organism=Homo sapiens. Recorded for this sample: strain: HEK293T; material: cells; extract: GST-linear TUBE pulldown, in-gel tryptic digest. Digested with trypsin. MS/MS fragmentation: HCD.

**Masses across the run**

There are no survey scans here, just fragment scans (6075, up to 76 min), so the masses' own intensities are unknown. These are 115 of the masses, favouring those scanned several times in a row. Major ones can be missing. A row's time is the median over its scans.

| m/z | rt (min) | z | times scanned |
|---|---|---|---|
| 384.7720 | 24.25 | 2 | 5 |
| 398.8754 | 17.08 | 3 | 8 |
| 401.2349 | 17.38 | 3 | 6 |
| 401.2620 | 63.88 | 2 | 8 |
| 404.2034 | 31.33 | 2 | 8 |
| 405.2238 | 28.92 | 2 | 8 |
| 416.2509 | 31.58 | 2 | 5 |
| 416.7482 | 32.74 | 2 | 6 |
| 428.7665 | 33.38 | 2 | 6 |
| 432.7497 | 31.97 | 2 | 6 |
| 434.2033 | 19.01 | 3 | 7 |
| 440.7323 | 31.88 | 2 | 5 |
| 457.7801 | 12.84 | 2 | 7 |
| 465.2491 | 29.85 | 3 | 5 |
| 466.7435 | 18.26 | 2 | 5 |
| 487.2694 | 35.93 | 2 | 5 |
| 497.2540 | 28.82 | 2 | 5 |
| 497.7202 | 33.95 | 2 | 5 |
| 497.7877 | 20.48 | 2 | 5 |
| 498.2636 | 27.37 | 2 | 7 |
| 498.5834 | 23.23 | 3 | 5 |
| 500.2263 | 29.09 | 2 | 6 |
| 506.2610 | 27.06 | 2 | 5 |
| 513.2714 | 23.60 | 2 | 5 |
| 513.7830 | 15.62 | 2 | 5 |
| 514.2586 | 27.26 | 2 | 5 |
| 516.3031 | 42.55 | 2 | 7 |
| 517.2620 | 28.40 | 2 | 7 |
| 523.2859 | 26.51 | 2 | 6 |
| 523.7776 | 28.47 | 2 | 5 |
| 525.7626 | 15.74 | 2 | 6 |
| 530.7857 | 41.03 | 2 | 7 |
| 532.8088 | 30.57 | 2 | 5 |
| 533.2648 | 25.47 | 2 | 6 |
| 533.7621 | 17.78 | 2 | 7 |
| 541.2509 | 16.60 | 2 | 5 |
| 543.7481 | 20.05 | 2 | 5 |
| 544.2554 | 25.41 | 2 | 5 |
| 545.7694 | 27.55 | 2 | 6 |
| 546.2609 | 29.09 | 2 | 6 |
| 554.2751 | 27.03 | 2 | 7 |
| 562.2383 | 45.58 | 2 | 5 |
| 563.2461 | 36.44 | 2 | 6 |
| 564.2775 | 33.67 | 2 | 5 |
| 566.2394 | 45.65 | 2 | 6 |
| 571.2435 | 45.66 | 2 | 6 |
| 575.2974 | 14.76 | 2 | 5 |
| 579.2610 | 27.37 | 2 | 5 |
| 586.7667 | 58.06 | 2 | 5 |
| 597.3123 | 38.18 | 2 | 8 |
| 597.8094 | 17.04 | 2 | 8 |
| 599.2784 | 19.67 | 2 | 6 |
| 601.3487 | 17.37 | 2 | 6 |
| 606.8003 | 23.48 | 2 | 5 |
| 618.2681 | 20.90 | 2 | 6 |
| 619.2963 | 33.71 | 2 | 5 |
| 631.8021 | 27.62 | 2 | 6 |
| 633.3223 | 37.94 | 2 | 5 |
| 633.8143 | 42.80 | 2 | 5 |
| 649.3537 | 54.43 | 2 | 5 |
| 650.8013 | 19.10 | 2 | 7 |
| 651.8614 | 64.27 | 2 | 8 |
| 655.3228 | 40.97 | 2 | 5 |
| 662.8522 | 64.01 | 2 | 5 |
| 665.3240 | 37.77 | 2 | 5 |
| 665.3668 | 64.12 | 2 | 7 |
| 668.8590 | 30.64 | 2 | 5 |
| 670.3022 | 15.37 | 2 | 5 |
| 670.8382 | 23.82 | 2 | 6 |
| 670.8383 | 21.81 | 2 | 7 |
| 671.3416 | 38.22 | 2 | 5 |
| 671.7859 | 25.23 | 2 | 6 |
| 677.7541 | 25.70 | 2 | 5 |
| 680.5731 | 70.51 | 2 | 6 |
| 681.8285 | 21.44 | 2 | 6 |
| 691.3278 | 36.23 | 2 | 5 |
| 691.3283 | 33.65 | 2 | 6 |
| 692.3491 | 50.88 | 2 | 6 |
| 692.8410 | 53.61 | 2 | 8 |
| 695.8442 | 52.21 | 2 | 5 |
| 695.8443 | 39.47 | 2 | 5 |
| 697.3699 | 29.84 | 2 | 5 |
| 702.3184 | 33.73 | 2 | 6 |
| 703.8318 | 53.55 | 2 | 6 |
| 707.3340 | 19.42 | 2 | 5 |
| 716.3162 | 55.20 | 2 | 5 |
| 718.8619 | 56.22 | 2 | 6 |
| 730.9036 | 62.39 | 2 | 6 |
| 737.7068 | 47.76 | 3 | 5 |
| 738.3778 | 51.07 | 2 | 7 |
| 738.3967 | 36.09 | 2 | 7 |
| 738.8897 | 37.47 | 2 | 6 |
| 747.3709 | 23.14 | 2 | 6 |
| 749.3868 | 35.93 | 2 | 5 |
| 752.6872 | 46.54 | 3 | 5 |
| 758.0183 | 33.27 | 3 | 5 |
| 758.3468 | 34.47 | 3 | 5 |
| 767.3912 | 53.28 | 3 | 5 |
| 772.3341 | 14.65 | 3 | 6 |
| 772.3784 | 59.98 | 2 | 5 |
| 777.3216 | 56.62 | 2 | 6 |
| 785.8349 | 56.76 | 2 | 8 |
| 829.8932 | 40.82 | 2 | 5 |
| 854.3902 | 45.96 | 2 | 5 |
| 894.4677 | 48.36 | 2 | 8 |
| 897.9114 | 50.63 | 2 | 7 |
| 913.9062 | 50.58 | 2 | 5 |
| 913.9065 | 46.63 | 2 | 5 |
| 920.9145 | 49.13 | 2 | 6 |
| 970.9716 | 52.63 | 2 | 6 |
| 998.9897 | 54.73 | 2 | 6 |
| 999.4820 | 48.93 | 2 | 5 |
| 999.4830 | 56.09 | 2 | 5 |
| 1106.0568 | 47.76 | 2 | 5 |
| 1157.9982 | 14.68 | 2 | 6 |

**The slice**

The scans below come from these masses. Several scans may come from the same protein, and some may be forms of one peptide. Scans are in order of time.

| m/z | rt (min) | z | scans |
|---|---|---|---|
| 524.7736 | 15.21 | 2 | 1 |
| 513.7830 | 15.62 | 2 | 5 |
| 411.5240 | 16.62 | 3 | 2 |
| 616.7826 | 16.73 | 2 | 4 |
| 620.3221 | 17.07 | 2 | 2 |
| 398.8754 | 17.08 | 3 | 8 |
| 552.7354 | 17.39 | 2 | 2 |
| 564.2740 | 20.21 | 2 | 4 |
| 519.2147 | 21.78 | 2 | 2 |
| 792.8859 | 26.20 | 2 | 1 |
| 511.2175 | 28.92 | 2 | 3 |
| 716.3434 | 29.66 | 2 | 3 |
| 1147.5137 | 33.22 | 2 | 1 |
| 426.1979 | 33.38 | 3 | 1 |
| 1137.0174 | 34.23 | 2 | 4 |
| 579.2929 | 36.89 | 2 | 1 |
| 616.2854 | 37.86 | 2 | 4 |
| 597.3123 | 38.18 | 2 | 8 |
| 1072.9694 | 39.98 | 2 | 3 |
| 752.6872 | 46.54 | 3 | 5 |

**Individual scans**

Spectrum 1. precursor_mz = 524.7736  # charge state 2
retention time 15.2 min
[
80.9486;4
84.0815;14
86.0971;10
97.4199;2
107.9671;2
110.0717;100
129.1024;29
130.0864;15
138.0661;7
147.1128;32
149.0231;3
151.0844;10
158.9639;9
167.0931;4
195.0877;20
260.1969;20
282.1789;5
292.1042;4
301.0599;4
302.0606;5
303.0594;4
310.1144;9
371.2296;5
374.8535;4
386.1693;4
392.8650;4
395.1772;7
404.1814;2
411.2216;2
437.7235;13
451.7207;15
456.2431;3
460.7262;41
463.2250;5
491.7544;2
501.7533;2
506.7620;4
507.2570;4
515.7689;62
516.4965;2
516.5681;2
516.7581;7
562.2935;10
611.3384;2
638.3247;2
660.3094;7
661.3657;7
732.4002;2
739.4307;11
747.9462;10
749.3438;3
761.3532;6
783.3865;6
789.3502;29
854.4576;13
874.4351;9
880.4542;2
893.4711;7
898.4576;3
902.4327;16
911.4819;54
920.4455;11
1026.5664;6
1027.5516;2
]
What each peak is: 84.0815 = immonium K-17, 86.0971 = immonium L/I, 110.0717 = immonium H, 129.1024 = y1-18, 130.0864 = y1-17, 147.1128 = y1, 167.0931 = a2, 195.0877 = b2, 260.1969 = y2, 292.1042 = b3-18, 310.1144 = b3, 386.1693 = b7-18(2+), 395.1772 = b7(2+), 411.2216 = y3, 451.7207 = b8(2+), 456.2431 = y8(2+), 515.7689 = precursor-18(2+), 638.3247 = b6, 739.4307 = y6, 761.3532 = a7, 789.3502 = b7, 854.4576 = y7, 874.4351 = a8, 893.4711 = y8-18, 902.4327 = b8, 911.4819 = y8
Putative peptide: HGDSLKEIK plus a sodium ion in place of a proton (+21.982 Da), site not determined
Assignment confidence: good, 90%
Runners-up: -

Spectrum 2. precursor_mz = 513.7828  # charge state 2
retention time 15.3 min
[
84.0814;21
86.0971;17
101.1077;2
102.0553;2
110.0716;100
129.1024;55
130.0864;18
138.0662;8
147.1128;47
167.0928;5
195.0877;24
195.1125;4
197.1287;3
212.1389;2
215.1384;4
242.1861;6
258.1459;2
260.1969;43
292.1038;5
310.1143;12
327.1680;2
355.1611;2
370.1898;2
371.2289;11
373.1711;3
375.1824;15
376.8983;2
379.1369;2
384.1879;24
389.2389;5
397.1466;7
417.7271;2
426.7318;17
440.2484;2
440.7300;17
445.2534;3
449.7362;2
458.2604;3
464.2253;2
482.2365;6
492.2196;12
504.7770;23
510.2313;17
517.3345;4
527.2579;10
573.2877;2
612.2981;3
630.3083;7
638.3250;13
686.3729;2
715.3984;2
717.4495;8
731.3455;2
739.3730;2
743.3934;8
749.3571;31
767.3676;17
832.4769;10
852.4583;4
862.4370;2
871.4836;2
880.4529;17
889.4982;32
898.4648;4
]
Relative to scan 1, the neutral mass is about 21.98 Da lighter. Recurring here: that scan's b2, b3, b6, y1 and y2. Shifted by that mass, divided by the ion's charge: that scan's b7 to 767.3676, b7(2+) to 384.1879, b8 to 880.4529, b8(2+) to 440.7300, y3 to 389.2389.
What each peak is: 84.0814 = immonium K-17, 86.0971 = immonium L/I, 101.1077 = immonium K, 102.0553 = immonium E, 110.0716 = immonium H, 129.1024 = y1-18, 130.0864 = y1-17, 147.1128 = y1, 167.0928 = a2, 195.0877 = b2, 242.1861 = y2-18, 258.1459 = int KE, 260.1969 = y2, 292.1038 = b3-18, 310.1143 = b3, 371.2289 = y3-18, 373.1711 = int GDSL, 375.1824 = b7-18(2+), 379.1369 = b4-18, 384.1879 = b7(2+), 389.2389 = y3, 397.1466 = b4, 440.7300 = b8(2+), 445.2534 = y8(2+), 458.2604 = int SLKE, 482.2365 = a5, 492.2196 = b5-18, 504.7770 = precursor-18(2+), 510.2313 = b5, 517.3345 = y4, 638.3250 = b6, 717.4495 = y6, 739.3730 = a7, 749.3571 = b7-18, 767.3676 = b7, 832.4769 = y7, 852.4583 = a8, 862.4370 = b8-18, 871.4836 = y8-18, 880.4529 = b8, 889.4982 = y8
Putative peptide: HGDSLKEIK
Assignment confidence: firm, 99%
Runners-up: -

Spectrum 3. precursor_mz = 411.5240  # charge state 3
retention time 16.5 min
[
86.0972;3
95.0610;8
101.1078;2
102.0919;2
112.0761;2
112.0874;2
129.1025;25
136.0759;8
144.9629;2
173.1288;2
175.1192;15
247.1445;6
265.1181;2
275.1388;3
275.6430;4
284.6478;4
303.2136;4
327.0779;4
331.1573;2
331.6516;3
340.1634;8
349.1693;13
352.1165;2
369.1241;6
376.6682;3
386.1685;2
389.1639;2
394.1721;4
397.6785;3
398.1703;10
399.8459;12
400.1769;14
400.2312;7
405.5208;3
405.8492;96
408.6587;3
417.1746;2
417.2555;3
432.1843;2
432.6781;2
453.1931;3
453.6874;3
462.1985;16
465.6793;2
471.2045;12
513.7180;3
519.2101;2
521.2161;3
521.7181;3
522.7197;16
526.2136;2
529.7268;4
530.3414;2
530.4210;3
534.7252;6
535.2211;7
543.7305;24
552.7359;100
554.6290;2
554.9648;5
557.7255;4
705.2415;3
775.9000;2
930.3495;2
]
What each peak is: 86.0972 = immonium L/I, 101.1078 = a1, 112.0874 = immonium R-17, 136.0759 = immonium Y, 175.1192 = y1, 275.1388 = b2-17, 303.2136 = y2, 352.1165 = b5(2+), 397.6785 = y6-18(2+), 398.1703 = y6-17(2+), 400.2312 = y3-17, 405.5208 = precursor-18(3+), 405.8492 = precursor-17(3+), 408.6587 = b6(2+), 417.2555 = y3, 462.1985 = y7-18(2+), 465.6793 = b7(2+), 471.2045 = y7(2+), 521.2161 = b8-17(2+), 521.7181 = b8-17(2+) iso1, 529.7268 = b8(2+), 530.3414 = y4, 543.7305 = y8-18(2+), 552.7359 = y8(2+), 930.3495 = b7
Putative peptide: KYEDEINKR with a calcium ion in place of two protons (+37.947 Da) (unlocalised)
Assignment confidence: good, 90%
Runners-up: -

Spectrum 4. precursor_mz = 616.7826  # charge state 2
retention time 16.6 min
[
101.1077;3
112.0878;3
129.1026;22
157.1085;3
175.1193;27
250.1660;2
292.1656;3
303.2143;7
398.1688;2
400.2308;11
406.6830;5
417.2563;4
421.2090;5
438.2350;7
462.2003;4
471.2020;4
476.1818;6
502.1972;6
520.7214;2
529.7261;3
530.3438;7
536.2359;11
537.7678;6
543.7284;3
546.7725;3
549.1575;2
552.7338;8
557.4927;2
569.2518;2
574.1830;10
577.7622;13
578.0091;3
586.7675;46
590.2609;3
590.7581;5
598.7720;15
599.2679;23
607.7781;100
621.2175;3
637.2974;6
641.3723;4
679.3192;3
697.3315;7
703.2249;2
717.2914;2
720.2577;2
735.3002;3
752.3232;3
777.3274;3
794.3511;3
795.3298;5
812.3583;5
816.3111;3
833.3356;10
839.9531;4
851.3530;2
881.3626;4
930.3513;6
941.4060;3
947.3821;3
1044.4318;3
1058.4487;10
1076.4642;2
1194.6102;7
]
Same neutral mass as scan 3, at another charge and at about the same time. A modification may sit on another residue here, which would move the fragments between the two sites. The peaks in common include that scan's b7, b8(2+), y1, y2, y3, y4, y7(2+) and y8(2+).
What each peak is: 101.1077 = a1, 112.0878 = immonium R-17, 157.1085 = y1-18, 175.1193 = y1, 292.1656 = b2, 303.2143 = y2, 398.1688 = y6-17(2+), 400.2308 = y3-17, 406.6830 = y6(2+), 417.2563 = y3, 421.2090 = b3, 462.2003 = y7-18(2+), 471.2020 = y7(2+), 520.7214 = b8-18(2+), 529.7261 = b8(2+), 530.3438 = y4, 536.2359 = b4, 543.7284 = y8-18(2+), 552.7338 = y8(2+), 607.7781 = precursor-18(2+), 679.3192 = y5-18, 697.3315 = y5, 703.2249 = b5, 794.3511 = y6-18, 795.3298 = y6-17, 812.3583 = y6, 816.3111 = b6, 930.3513 = b7, 941.4060 = y7, 1058.4487 = b8
Putative peptide: KYEDEINKR, carrying a calcium ion in place of two protons (+37.947 Da) at an undetermined site
Assignment confidence: good, 90%
Runners-up: -

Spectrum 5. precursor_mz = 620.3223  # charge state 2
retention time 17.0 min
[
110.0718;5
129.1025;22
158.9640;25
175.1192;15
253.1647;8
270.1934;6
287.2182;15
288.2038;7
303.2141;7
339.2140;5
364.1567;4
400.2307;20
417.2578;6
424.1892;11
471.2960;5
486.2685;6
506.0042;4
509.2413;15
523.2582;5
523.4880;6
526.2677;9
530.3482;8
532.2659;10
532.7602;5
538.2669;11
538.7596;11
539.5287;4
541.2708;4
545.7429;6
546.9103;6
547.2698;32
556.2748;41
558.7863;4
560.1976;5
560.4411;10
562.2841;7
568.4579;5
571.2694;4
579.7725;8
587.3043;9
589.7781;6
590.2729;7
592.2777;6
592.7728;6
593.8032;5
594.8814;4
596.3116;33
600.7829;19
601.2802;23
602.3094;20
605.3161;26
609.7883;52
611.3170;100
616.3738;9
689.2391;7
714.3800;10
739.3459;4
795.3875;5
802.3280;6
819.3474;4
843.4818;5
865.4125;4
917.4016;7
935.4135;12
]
What each peak is: -
Putative peptide: no peptide assigned

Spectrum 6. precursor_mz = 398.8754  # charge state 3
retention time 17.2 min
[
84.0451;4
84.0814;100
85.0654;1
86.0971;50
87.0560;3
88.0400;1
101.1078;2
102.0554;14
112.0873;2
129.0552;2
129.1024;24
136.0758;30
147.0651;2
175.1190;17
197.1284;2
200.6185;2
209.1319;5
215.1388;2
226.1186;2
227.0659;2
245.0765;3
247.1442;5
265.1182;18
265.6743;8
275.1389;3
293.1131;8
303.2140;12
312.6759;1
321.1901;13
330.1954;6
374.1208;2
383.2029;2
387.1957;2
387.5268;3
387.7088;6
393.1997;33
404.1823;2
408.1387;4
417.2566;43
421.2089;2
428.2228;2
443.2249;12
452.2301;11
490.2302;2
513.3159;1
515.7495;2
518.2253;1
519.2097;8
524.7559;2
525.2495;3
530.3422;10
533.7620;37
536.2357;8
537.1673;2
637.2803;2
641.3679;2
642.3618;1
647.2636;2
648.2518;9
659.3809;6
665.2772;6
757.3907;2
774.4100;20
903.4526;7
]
Compared with scan 3, the neutral mass is about 37.95 Da lighter. Shared peaks include that scan's y1, y2, y3 and y4. Shifted by that mass, divided by the ion's charge: that scan's y7(2+) to 452.2301, y8(2+) to 533.7620.
What each peak is: 84.0451 = immonium E-18, 84.0814 = immonium K-17, 86.0971 = immonium L/I, 87.0560 = immonium N, 88.0400 = immonium D, 101.1078 = a1, 102.0554 = immonium E, 112.0873 = immonium R-17, 136.0758 = immonium Y, 175.1190 = y1, 200.6185 = y3-17(2+), 209.1319 = y3(2+), 227.0659 = int ED-18, 245.0765 = int ED, 265.1182 = int YE-28, 265.6743 = y4(2+), 275.1389 = b2-17, 293.1131 = int YE, 303.2140 = y2, 321.1901 = y5-18(2+), 330.1954 = y5(2+), 374.1208 = int EDE, 387.7088 = y6(2+), 393.1997 = precursor-17(3+), 404.1823 = b3-17, 408.1387 = int YED, 417.2566 = y3, 421.2089 = b3, 443.2249 = y7-18(2+), 452.2301 = y7(2+), 513.3159 = y4-17, 518.2253 = b4-18, 519.2097 = b4-17, 524.7559 = y8-18(2+), 525.2495 = y8-17(2+), 530.3422 = y4, 533.7620 = y8(2+), 536.2357 = b4, 637.2803 = a5, 641.3679 = y5-18, 642.3618 = y5-17, 647.2636 = b5-18, 648.2518 = b5-17, 659.3809 = y5, 665.2772 = b5, 757.3907 = y6-17, 774.4100 = y6, 903.4526 = y7
Putative peptide: KYEDEINKR
Assignment confidence: firm, 99%
Runners-up: -

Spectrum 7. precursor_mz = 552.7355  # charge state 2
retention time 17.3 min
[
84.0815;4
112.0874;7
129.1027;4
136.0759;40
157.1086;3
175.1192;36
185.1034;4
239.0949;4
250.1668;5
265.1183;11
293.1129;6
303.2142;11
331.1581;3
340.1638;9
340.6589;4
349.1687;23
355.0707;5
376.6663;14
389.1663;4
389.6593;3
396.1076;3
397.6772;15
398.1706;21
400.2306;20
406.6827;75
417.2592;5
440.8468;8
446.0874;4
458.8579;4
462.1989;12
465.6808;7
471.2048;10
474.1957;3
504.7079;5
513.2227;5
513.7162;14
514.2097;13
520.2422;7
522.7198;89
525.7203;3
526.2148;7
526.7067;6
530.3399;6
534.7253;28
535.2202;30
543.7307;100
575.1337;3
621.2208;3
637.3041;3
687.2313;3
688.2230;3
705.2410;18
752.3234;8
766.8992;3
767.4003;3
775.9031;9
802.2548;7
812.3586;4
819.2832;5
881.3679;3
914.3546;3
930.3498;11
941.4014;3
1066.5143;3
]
Compared with scan 3, the neutral mass is about 128.09 Da lighter. The peaks in common include that scan's y1, y2, y3, y4 and y7(2+). Moved by the same mass, divided by the ion's charge: that scan's b7 to 802.2548 (b6 here), b8(2+) to 465.6808 (b7(2+) here).
What each peak is: 84.0815 = immonium K-17, 112.0874 = immonium R-17, 136.0759 = immonium Y, 157.1086 = y1-18, 175.1192 = y1, 265.1183 = a2, 293.1129 = b2, 303.2142 = y2, 340.1638 = y5-18(2+), 340.6589 = y5-17(2+), 349.1687 = y5(2+), 396.1076 = int DE(ca)I, 397.6772 = y6-18(2+), 398.1706 = y6-17(2+), 400.2306 = y3-17, 406.6827 = y6(2+), 417.2592 = y3, 462.1989 = y7-18(2+), 465.6808 = b7(2+), 471.2048 = y7(2+), 530.3399 = y4, 543.7307 = precursor-18(2+), 575.1337 = b4, 688.2230 = b5, 802.2548 = b6, 812.3586 = y6, 930.3498 = b7, 941.4014 = y7
Putative peptide: YEDEINKR with a calcium ion in place of two protons (+37.947 Da) (unlocalised)
Assignment confidence: good, 90%
Runners-up: -

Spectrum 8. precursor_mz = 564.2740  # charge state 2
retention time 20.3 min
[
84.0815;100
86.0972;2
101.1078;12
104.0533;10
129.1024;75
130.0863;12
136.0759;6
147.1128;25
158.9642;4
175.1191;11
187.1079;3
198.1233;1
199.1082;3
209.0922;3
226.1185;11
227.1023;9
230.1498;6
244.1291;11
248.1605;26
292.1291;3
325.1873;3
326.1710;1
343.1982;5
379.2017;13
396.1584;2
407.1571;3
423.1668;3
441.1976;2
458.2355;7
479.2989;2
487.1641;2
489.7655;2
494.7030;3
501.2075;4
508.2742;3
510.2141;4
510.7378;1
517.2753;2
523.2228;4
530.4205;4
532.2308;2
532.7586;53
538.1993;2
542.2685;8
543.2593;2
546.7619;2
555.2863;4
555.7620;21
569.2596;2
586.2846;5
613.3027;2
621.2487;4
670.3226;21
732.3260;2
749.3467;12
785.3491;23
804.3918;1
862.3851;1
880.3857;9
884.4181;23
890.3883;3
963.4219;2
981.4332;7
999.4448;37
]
What each peak is: 84.0815 = immonium K-17, 101.1078 = a1, 104.0533 = immonium M, 129.1024 = y1-18, 130.0863 = y1-17, 136.0759 = immonium Y, 147.1128 = y1, 226.1185 = b2-18, 227.1023 = b2-17, 230.1498 = y2-18, 244.1291 = b2, 248.1605 = y2, 292.1291 = int GAY, 325.1873 = b3-18, 326.1710 = b3-17, 343.1982 = b3, 379.2017 = y3, 396.1584 = int YMT, 407.1571 = int DGAY, 423.1668 = int GAYM, 441.1976 = b4-17, 542.2685 = y4, 555.7620 = precursor-17(2+), 569.2596 = b6-17, 586.2846 = b6, 613.3027 = y5, 670.3226 = y6, 732.3260 = b7-17, 749.3467 = b7, 785.3491 = y7, 880.3857 = b8, 884.4181 = y8, 963.4219 = b9-18, 981.4332 = b9, 999.4448 = y9
Putative peptide: KDVDGAYMTK
Assignment confidence: firm, 99%
Runners-up: -

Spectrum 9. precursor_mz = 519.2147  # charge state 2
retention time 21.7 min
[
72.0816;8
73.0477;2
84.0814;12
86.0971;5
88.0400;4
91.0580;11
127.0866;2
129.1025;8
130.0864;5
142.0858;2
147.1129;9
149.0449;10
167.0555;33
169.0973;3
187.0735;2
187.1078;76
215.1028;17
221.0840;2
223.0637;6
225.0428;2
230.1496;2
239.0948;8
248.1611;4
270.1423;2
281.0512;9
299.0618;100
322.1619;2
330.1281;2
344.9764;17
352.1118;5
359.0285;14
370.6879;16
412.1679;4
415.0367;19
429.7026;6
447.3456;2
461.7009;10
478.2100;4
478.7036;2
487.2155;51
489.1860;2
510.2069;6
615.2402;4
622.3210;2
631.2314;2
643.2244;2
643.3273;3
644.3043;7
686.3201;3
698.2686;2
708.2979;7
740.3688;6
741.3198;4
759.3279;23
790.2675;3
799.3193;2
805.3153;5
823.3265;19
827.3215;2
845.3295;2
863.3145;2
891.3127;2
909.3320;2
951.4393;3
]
What each peak is: -
Putative peptide: unidentified

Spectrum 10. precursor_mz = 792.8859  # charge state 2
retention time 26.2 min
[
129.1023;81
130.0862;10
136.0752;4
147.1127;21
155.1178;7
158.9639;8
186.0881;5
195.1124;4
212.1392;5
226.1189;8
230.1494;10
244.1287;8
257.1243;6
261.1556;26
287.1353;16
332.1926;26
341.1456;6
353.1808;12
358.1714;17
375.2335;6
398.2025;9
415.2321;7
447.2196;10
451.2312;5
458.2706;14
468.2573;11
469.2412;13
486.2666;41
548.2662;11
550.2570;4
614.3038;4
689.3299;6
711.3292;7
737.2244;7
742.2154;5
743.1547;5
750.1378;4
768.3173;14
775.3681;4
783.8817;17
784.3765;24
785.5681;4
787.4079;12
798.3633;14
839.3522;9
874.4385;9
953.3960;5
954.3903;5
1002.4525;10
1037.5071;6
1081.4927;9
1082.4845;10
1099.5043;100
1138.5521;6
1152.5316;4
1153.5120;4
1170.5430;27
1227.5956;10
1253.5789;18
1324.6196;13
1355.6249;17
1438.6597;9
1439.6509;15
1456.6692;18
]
What each peak is: 129.1023 = y1-18, 130.0862 = y1-17, 136.0752 = immonium Y, 147.1127 = y1, 186.0881 = int GQ, 212.1392 = b2-18, 226.1189 = int APG, 230.1494 = b2, 244.1287 = y2-17, 257.1243 = int GQA, 261.1556 = y2, 287.1353 = int TGQ, 332.1926 = y3, 358.1714 = int TGQA, 398.2025 = b4-17, 415.2321 = b4, 447.2196 = y4, 458.2706 = a5, 468.2573 = b5-18, 469.2412 = b5-17, 486.2666 = b5, 548.2662 = y5, 550.2570 = y10(2+), 711.3292 = y6, 783.8817 = precursor-18(2+), 784.3765 = precursor-17(2+), 787.4079 = b8, 798.3633 = y7, 874.4385 = b9, 1002.4525 = y9, 1037.5071 = b10, 1081.4927 = y10-18, 1082.4845 = y10-17, 1099.5043 = y10, 1138.5521 = b11, 1152.5316 = y11-18, 1153.5120 = y11-17, 1170.5430 = y11, 1253.5789 = b12, 1324.6196 = b13, 1355.6249 = y13, 1438.6597 = b14, 1439.6509 = y14-17, 1456.6692 = y14
Putative peptide: KTGQAPGFSYTDANK
Assignment confidence: firm, 99%
Runners-up: -

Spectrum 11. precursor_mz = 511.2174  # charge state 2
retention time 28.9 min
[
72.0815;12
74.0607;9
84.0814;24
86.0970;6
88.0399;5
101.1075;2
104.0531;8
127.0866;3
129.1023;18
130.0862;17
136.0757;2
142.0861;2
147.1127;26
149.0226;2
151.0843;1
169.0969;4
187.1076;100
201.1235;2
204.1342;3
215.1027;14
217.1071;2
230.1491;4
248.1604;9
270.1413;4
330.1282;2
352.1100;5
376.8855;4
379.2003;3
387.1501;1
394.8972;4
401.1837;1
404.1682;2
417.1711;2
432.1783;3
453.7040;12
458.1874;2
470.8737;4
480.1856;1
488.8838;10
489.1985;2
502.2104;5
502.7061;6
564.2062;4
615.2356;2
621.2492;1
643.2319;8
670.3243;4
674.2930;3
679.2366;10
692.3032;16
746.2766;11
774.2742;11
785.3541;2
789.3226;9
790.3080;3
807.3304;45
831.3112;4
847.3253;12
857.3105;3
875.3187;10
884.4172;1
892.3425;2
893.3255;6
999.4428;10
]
What each peak is: -
Putative peptide: none found

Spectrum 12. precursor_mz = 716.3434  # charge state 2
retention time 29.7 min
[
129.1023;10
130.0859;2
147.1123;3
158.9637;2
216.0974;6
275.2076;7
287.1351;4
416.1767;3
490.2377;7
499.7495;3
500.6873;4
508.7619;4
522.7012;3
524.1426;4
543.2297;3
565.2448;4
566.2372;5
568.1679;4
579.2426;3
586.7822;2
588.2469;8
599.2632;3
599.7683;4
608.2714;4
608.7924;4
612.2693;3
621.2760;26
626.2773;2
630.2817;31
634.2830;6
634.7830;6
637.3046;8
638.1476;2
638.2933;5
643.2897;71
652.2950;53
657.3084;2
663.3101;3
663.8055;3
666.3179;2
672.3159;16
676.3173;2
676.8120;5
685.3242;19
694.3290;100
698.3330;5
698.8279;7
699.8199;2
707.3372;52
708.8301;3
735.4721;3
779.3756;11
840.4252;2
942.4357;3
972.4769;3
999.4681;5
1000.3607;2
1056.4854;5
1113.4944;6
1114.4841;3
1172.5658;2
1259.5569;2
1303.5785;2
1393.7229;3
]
What each peak is: 129.1023 = y1-18, 130.0859 = y1-17, 147.1123 = y1, 216.0974 = b2, 275.2076 = y2, 287.1351 = b3, 416.1767 = b4, 499.7495 = y8-18(2+), 508.7619 = y8(2+), 608.7924 = y10(2+), 634.2830 = b11-18(2+), 634.7830 = b11-17(2+), 643.2897 = b11(2+), 657.3084 = y11-17(2+), 707.3372 = precursor-18(2+), 735.4721 = y6
Putative peptide: TNAENEFVTIKK and a calcium ion in place of two protons (+37.947 Da), position not fixed by the fragments
Assignment confidence: good, 90%
Runners-up: -

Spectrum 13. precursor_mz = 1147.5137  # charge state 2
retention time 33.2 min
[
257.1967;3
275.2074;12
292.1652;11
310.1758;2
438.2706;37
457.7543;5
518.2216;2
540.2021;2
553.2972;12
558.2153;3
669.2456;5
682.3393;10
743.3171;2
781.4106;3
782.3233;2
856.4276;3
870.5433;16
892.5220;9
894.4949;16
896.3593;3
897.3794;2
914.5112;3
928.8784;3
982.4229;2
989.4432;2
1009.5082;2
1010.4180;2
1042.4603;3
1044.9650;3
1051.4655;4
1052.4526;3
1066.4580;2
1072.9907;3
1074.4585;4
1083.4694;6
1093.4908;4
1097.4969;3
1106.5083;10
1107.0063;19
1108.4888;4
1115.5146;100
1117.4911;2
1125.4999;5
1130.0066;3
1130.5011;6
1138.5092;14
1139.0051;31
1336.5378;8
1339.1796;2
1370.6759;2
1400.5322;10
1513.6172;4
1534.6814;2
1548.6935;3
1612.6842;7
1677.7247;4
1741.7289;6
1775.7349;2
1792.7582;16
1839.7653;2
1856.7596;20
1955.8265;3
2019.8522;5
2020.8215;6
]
What each peak is: 257.1967 = y2-18, 275.2074 = y2, 292.1652 = int YK, 438.2706 = y3, 518.2216 = b5, 553.2972 = y4, 669.2456 = b6, 682.3393 = y5, 781.4106 = y6, 782.3233 = b7, 894.4949 = y7, 896.3593 = b8, 982.4229 = a9, 989.4432 = y16(2+), 1009.5082 = y8, 1010.4180 = b9, 1044.9650 = y17-17(2+), 1074.4585 = b18(2+), 1115.5146 = precursor-64(2+), 1138.5092 = precursor-18(2+), 1139.0051 = precursor-17(2+), 1336.5378 = b12-64, 1400.5322 = b12, 1513.6172 = b13, 1548.6935 = b14-64, 1612.6842 = b14, 1677.7247 = b15-64, 1741.7289 = b15, 1792.7582 = b16-64, 1856.7596 = b16, 1955.8265 = b17-64
Putative peptide: TSQNSELNNM(ox)QDLVEDYKK plus a sodium ion in place of a proton (+21.982 Da), site not determined
Assignment confidence: good, 90%
Runners-up: -

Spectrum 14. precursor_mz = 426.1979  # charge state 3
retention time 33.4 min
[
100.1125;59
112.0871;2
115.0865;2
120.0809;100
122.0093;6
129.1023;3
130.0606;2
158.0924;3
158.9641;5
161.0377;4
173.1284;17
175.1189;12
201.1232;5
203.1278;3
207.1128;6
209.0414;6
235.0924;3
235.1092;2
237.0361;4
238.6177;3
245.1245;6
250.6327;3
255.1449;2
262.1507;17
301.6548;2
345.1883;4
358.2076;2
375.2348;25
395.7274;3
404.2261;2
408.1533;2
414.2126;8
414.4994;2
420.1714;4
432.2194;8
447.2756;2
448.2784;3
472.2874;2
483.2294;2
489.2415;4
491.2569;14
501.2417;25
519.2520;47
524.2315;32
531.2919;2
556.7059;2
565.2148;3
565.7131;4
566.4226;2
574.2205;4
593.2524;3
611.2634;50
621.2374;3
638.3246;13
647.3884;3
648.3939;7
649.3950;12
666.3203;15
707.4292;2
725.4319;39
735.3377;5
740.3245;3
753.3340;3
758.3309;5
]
What each peak is: 112.0871 = immonium R-17, 120.0809 = immonium F, 158.0924 = y1-17, 173.1284 = int LS-28, 175.1189 = y1, 201.1232 = int LS, 207.1128 = int SF-28, 209.0414 = int SC[+45.9877]-28, 235.1092 = int SF, 237.0361 = int SC[+45.9877], 245.1245 = y2-17, 262.1507 = y2, 345.1883 = b3, 358.2076 = y3-17, 375.2348 = y3, 404.2261 = a4, 414.2126 = b4-18, 432.2194 = b4, 491.2569 = a5, 501.2417 = b5-18, 519.2520 = b5, 524.2315 = y4, 593.2524 = y5-18, 611.2634 = y5, 638.3246 = a6, 666.3203 = b6, 735.3377 = b7-18, 740.3245 = y6-18, 758.3309 = y6
Putative peptide: RSTSSFSC[+45.9877]LSR
Assignment confidence: good, 90%
Runners-up: -

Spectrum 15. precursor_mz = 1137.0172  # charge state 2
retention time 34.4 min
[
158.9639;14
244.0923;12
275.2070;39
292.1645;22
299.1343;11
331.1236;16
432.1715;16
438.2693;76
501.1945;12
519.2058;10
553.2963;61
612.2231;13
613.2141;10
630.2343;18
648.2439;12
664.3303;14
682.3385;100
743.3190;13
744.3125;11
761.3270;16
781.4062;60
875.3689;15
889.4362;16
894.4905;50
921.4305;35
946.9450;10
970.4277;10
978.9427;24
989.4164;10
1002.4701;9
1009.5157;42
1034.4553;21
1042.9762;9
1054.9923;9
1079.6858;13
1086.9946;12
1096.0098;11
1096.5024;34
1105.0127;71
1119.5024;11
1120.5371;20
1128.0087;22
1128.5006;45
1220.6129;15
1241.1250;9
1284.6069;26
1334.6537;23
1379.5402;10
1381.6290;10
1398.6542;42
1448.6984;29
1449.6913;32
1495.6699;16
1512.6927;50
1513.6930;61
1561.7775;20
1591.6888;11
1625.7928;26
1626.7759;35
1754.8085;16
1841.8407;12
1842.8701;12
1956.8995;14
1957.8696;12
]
Against scan 13, this peptide measures about 20.99 Da lighter. Recurring here: scan 13's y2, y3, y4, y5, y6, y7 and y8. Moved by the same mass: scan 13's b6 to 648.2439, b7 to 761.3270, b8 to 875.3689, b9 to 989.4164, b12 to 1379.5402.
What each peak is: 244.0923 = int QN(deam), 275.2070 = y2, 292.1645 = int YK, 299.1343 = b3-18, 331.1236 = int SQN(deam), 432.1715 = b4, 438.2693 = y3, 501.1945 = b5-18, 519.2058 = b5, 553.2963 = y4, 630.2343 = b6-18, 648.2439 = b6, 664.3303 = y5-18, 682.3385 = y5, 743.3190 = b7-18, 761.3270 = b7, 781.4062 = y6, 875.3689 = b8, 889.4362 = y15-64(2+), 894.4905 = y7, 921.4305 = y15(2+), 946.9450 = y16-64(2+), 970.4277 = y16-17(2+), 978.9427 = y16(2+), 989.4164 = b9, 1009.5157 = y8, 1034.4553 = y17-17(2+), 1042.9762 = y17(2+), 1105.0127 = precursor-64(2+), 1120.5371 = y9-17, 1128.0087 = precursor-18(2+), 1128.5006 = precursor-17(2+), 1220.6129 = y10-64, 1284.6069 = y10, 1334.6537 = y11-64, 1379.5402 = b12, 1381.6290 = y11-17, 1398.6542 = y11, 1448.6984 = y12-64, 1449.6913 = y12-64 iso1, 1495.6699 = y12-17, 1512.6927 = y12, 1513.6930 = y12 iso1, 1561.7775 = y13-64, 1591.6888 = b14, 1625.7928 = y13, 1754.8085 = y14, 1841.8407 = y15, 1956.8995 = y16
Putative peptide: TSQN(deam)SELNNM(ox)QDLVEDYKK
Assignment confidence: firm, 99%
Runners-up: -

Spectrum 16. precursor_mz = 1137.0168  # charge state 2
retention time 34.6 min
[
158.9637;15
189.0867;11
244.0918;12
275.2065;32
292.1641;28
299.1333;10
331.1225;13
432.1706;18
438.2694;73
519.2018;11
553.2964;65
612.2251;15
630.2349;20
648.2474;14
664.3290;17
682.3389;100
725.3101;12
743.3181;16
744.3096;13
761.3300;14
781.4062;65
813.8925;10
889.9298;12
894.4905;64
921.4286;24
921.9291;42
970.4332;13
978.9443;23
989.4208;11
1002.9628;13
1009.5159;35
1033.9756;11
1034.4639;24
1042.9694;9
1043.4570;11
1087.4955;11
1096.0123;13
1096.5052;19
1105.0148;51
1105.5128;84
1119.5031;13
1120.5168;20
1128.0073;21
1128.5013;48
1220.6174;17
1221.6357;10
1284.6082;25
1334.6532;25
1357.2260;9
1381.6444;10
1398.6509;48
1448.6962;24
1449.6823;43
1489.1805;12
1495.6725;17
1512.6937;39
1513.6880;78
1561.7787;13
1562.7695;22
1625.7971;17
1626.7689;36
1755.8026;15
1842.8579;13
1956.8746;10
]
The same precursor as scan 15 and at about the same time. Shared peaks include that scan's y8, y10, y11, y12, y15(2+), y16, y16(2+) and y17(2+).
What each peak is: 189.0867 = b2, 244.0918 = int QN(deam), 275.2065 = y2, 292.1641 = int YK, 299.1333 = b3-18, 331.1225 = int SQN(deam), 432.1706 = b4, 438.2694 = y3, 519.2018 = b5, 553.2964 = y4, 630.2349 = b6-18, 648.2474 = b6, 664.3290 = y5-18, 682.3389 = y5, 743.3181 = b7-18, 761.3300 = b7, 781.4062 = y6, 894.4905 = y7, 921.4286 = y15(2+), 921.9291 = y15(2+) iso1, 970.4332 = y16-17(2+), 978.9443 = y16(2+), 989.4208 = b9, 1009.5159 = y8, 1033.9756 = y17-18(2+), 1034.4639 = y17-17(2+), 1042.9694 = y17(2+), 1105.0148 = precursor-64(2+), 1105.5128 = precursor-64(2+) iso1, 1128.0073 = precursor-18(2+), 1128.5013 = precursor-17(2+), 1220.6174 = y10-64, 1284.6082 = y10, 1334.6532 = y11-64, 1398.6509 = y11, 1448.6962 = y12-64, 1495.6725 = y12-17, 1512.6937 = y12, 1561.7787 = y13-64, 1562.7695 = y13-64 iso1, 1956.8746 = y16
Putative peptide: TSQN(deam)SELNNM(ox)QDLVEDYKK
Assignment confidence: firm, 99%
Runners-up: -

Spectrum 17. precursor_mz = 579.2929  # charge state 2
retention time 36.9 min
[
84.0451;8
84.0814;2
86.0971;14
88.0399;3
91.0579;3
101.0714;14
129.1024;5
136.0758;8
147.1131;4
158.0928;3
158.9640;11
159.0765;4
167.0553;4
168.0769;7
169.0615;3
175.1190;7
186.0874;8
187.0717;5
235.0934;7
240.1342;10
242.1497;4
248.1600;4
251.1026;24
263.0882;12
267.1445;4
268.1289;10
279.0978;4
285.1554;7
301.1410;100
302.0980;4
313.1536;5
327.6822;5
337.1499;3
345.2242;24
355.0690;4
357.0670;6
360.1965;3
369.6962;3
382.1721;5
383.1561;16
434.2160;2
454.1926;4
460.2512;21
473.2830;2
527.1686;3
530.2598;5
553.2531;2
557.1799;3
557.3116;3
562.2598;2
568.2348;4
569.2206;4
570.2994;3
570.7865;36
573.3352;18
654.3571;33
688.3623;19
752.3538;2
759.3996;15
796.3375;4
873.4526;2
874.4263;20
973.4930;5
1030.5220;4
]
What each peak is: 84.0451 = immonium Q-17, 86.0971 = immonium L/I, 101.0714 = immonium Q, 158.0928 = y1-17, 175.1190 = y1, 235.0934 = a2, 263.0882 = b2, 327.6822 = y6(2+), 460.2512 = y4, 570.7865 = precursor-17(2+), 654.3571 = y6
Putative peptide: IC[+45.9877]LQPPPTSR
Assignment confidence: good, 90%
Runners-up: -

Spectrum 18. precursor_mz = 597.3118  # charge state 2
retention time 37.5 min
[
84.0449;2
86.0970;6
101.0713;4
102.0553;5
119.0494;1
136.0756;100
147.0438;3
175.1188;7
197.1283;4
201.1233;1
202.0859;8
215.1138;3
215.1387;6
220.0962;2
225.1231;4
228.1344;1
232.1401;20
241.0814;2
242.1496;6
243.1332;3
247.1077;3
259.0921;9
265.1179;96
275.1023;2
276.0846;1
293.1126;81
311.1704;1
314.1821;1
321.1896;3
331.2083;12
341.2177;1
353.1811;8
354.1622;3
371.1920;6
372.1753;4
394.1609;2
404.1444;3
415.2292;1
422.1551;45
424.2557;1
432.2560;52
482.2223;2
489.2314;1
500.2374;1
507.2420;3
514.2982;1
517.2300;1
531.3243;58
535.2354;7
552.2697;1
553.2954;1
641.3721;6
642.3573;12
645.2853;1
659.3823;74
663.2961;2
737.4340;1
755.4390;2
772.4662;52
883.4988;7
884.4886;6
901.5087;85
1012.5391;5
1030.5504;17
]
What each peak is: 84.0449 = immonium E-18, 86.0970 = immonium L/I, 101.0713 = immonium Q, 102.0553 = immonium E, 136.0756 = immonium Y, 175.1188 = y1, 201.1233 = int VT, 215.1138 = y2-17, 215.1387 = int EL-28, 225.1231 = int EL-18, 228.1344 = int QV, 232.1401 = y2, 241.0814 = int EE-18, 242.1496 = int LQ, 243.1332 = int EL, 259.0921 = int EE, 265.1179 = a2, 275.1023 = b2-18, 293.1126 = b2, 314.1821 = y3-17, 321.1896 = y6-18(2+), 331.2083 = y3, 341.2177 = int LQV, 353.1811 = int ELQ-18, 371.1920 = int ELQ, 372.1753 = int EEL, 394.1609 = a3, 404.1444 = b3-18, 415.2292 = y4-17, 422.1551 = b3, 432.2560 = y4, 500.2374 = int EELQ, 507.2420 = a4, 514.2982 = y5-17, 517.2300 = b4-18, 531.3243 = y5, 535.2354 = b4, 641.3721 = y6-18, 642.3573 = y6-17, 645.2853 = b5-18, 659.3823 = y6, 663.2961 = b5, 755.4390 = y7-17, 772.4662 = y7, 883.4988 = y8-18, 884.4886 = y8-17, 901.5087 = y8, 1012.5391 = y9-18, 1030.5504 = y9
Putative peptide: YEELQVTVGR
Assignment confidence: firm, 99%
Runners-up: -

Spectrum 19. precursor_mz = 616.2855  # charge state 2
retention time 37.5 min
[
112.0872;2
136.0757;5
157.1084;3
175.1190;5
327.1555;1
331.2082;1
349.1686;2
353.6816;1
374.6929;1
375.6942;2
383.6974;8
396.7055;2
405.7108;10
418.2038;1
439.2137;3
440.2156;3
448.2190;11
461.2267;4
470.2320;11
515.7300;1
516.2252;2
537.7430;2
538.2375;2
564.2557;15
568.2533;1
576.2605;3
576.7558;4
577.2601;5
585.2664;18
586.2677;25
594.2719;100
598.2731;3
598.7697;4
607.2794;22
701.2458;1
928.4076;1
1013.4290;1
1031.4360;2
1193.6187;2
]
What each peak is: -
Putative peptide: unassigned

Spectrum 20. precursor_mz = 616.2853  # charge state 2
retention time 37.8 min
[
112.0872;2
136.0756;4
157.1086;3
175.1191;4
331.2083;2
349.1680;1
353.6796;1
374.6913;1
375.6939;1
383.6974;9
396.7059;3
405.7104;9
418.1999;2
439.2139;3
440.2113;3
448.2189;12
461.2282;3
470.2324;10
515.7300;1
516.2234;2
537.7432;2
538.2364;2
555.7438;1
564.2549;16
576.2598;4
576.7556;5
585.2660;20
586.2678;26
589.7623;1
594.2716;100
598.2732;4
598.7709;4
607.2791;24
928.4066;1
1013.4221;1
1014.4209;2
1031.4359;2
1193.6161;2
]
What each peak is: -
Putative peptide: unidentified

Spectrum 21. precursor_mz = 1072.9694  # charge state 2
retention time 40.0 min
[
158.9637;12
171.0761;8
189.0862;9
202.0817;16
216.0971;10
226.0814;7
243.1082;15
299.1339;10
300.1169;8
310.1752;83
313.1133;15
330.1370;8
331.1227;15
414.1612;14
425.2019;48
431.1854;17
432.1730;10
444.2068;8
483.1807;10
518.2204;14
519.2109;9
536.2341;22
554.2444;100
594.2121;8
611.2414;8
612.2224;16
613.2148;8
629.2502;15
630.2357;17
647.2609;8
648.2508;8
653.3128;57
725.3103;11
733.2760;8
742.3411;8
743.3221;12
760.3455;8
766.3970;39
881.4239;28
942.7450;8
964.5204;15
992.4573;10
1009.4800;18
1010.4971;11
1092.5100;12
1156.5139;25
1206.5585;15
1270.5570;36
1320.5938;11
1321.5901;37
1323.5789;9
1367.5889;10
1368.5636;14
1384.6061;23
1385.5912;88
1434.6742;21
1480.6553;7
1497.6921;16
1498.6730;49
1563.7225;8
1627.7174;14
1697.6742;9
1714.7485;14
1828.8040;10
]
Relative to scan 16, the neutral mass is about 128.09 Da lighter. The peaks in common include scan 16's b2. Shifted by that mass: scan 16's y3 to 310.1752 (y2 here), y4 to 425.2019 (y3 here), y5 to 554.2444 (y4 here), y6 to 653.3128 (y5 here), y7 to 766.3970 (y6 here).
What each peak is: 171.0761 = b2-18, 189.0862 = b2, 202.0817 = int NS, 216.0971 = int SQ, 243.1082 = int QN, 299.1339 = b3-18, 300.1169 = b3-17, 310.1752 = y2, 313.1133 = int NSE-18, 331.1227 = int NSE, 414.1612 = b4-17, 425.2019 = y3, 431.1854 = b4, 444.2068 = int NSEL, 518.2204 = b5, 536.2341 = y4-18, 554.2444 = y4, 629.2502 = b6-18, 630.2357 = b6-17, 647.2609 = b6, 653.3128 = y5, 742.3411 = b7-18, 743.3221 = b7-17, 760.3455 = b7, 766.3970 = y6, 881.4239 = y7, 992.4573 = y8-17, 1009.4800 = y8, 1156.5139 = y9, 1206.5585 = y10-64, 1270.5570 = y10, 1321.5901 = y11-64, 1367.5889 = y11-18, 1368.5636 = y11-17, 1385.5912 = y11, 1434.6742 = y12-64, 1480.6553 = y12-18, 1498.6730 = y12, 1563.7225 = y13-64, 1627.7174 = y13, 1714.7485 = y14, 1828.8040 = y15
Putative peptide: TSQNSELN(deam)NM(ox)QDLVEDYK
Assignment confidence: good, 95%
Runners-up: -

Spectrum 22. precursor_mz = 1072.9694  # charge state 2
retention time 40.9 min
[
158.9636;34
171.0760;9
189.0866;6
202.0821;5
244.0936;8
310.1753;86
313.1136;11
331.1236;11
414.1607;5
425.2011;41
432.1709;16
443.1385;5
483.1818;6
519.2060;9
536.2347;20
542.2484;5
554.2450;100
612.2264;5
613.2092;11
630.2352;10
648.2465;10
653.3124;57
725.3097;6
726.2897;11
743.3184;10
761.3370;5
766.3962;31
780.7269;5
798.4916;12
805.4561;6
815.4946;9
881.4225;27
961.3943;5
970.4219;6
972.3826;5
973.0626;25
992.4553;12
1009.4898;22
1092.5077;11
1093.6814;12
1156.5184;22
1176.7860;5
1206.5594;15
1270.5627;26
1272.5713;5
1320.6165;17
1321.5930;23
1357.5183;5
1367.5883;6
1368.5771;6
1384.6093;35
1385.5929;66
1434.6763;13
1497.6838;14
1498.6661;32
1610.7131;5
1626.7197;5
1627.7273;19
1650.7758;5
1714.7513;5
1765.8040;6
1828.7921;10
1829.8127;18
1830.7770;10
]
The same precursor as scan 21. A modification may sit on another residue here, which would move the fragments between the two sites. The peaks in common include that scan's y4, y5, y6, y7, y8, y9, y10 and y15.
What each peak is: 171.0760 = b2-18, 189.0866 = b2, 244.0936 = int QN(deam), 310.1753 = y2, 313.1136 = int SQN(deam)-18, 331.1236 = int SQN(deam), 414.1607 = b4-18, 425.2011 = y3, 432.1709 = b4, 519.2060 = b5, 536.2347 = y4-18, 554.2450 = y4, 630.2352 = b6-18, 648.2465 = b6, 653.3124 = y5, 743.3184 = b7-18, 761.3370 = b7, 766.3962 = y6, 881.4225 = y7, 970.4219 = y16-17(2+), 972.3826 = b9-17, 992.4553 = y8-17, 1009.4898 = y8, 1156.5184 = y9, 1206.5594 = y10-64, 1270.5627 = y10, 1367.5883 = y11-17, 1384.6093 = y11, 1497.6838 = y12, 1626.7197 = y13, 1828.7921 = y15
Putative peptide: TSQN(deam)SELNNM(ox)QDLVEDYK
Assignment confidence: good, 95%
Runners-up: -

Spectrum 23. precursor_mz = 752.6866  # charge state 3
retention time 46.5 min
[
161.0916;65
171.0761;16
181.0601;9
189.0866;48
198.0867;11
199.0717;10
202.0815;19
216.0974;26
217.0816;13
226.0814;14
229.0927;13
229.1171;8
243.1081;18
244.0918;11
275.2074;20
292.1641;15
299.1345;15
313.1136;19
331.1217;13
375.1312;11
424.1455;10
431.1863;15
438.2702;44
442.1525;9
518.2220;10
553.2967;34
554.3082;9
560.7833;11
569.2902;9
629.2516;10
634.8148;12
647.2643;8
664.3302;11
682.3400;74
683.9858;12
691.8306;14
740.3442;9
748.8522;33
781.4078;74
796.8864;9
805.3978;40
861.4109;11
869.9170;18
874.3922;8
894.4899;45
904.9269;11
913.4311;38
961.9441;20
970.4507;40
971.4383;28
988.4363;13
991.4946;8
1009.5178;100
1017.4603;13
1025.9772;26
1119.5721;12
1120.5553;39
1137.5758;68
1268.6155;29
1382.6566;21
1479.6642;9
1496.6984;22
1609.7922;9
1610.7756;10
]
Relative to scan 16, the neutral mass is about 16.98 Da lighter. The peaks in common include scan 16's b2, y2, y3, y4, y5, y6, y7 and y8. Moved by the same mass, divided by the ion's charge: that scan's y16(2+) to 970.4507.
What each peak is: 161.0916 = a2, 171.0761 = b2-18, 189.0866 = b2, 198.0867 = int SQ-18, 199.0717 = int SE-18, 202.0815 = int NS, 216.0974 = int SQ, 217.0816 = int SE, 229.0927 = int NN, 229.1171 = int DL, 243.1081 = int QN, 244.0918 = int QD, 275.2074 = y2, 292.1641 = int YK, 299.1345 = b3-18, 313.1136 = int NSE-18, 331.1217 = int NSE, 375.1312 = int MQD, 431.1863 = b4, 438.2702 = y3, 518.2220 = b5, 553.2967 = y4, 560.7833 = y9-17(2+), 569.2902 = y9(2+), 629.2516 = b6-18, 634.8148 = y10(2+), 647.2643 = b6, 664.3302 = y5-18, 682.3400 = y5, 691.8306 = y11(2+), 740.3442 = y12-17(2+), 748.8522 = y12(2+), 781.4078 = y6, 796.8864 = y13-17(2+), 805.3978 = y13(2+), 861.4109 = y14-17(2+), 869.9170 = y14(2+), 874.3922 = b8, 894.4899 = y7, 904.9269 = y15-17(2+), 913.4311 = y15(2+), 961.9441 = y16-17(2+), 970.4507 = y16(2+), 988.4363 = b9, 991.4946 = y8-18, 1009.5178 = y8, 1025.9772 = y17-17(2+), 1119.5721 = y9-18, 1120.5553 = y9-17, 1137.5758 = y9, 1268.6155 = y10, 1382.6566 = y11, 1479.6642 = y12-17, 1496.6984 = y12, 1609.7922 = y13
Putative peptide: TSQNSELNNMQDLVEDYKK
Assignment confidence: firm, 99%
Runners-up: -

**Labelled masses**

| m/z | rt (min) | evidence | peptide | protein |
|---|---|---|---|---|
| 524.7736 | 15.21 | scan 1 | HGDSLKEIK, carrying a sodium ion in place of a proton (+21.982 Da) at an undetermined site | KRT2 (or a close relative), a contaminant |
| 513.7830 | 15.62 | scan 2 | HGDSLKEIK | KRT2 (or a close relative), a contaminant |
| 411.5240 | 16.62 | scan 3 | KYEDEINKR + a calcium ion in place of two protons (+37.947 Da) (site open) | KRT1 (or a close relative), a contaminant |
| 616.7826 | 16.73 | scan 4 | KYEDEINKR + a calcium ion in place of two protons (+37.947 Da) (site open) | KRT1 (or a close relative), a contaminant |
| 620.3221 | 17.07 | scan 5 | not assigned | - |
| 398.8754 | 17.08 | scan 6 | KYEDEINKR | KRT1 (or a close relative), a contaminant |
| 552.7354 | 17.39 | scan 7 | YEDEINKR, carrying a calcium ion in place of two protons (+37.947 Da) at an undetermined site | KRT1 (or a close relative), a contaminant |
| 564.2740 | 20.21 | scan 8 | KDVDGAYMTK | KRT1 (or a close relative), a contaminant |
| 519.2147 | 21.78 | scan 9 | not assigned | - |
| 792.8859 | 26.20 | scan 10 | KTGQAPGFSYTDANK | CYCS of Bos taurus, a contaminant |
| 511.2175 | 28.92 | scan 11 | not assigned | - |
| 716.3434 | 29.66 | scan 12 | TNAENEFVTIKK and a calcium ion in place of two protons (+37.947 Da), position not fixed by the fragments | KRT1 (or a close relative), a contaminant |
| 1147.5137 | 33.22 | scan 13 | TSQNSELNNM(ox)QDLVEDYKK with a sodium ion in place of a proton (+21.982 Da) (unlocalised) | KRT2 (or a close relative), a contaminant |
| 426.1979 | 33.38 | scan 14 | RSTSSFSC[+45.9877]LSR | KRT2 (or a close relative), a contaminant |
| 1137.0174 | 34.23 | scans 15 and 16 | TSQN(deam)SELNNM(ox)QDLVEDYKK | KRT2 (or a close relative), a contaminant |
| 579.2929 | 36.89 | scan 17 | IC[+45.9877]LQPPPTSR | VARS1 |
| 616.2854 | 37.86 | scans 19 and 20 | not assigned | - |
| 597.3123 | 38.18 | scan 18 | YEELQVTVGR | KRT2 (or a close relative), a contaminant |
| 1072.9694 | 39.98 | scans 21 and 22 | TSQNSELN(deam)NM(ox)QDLVEDYK | KRT2 (or a close relative), a contaminant |
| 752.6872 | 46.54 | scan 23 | TSQNSELNNMQDLVEDYKK | KRT2 (or a close relative), a contaminant |

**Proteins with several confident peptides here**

- Scans 1, 2, 13, 14, 15, 16, 18, 21, 22 and 23: 5 peptides of Keratin, type II cytoskeletal 2 epidermal (KRT2, P35908), a common contaminant. These scans cover residues 35-45, 248-266 and 375-393 of its 639 residues.
- Scans 3, 4, 6, 7, 8 and 12: 4 peptides of Keratin, type II cytoskeletal 1 (KRT1, P04264), a common contaminant. These scans cover residues 269-298 of its 644 residues. 2 of the peptides could also come from a close relative.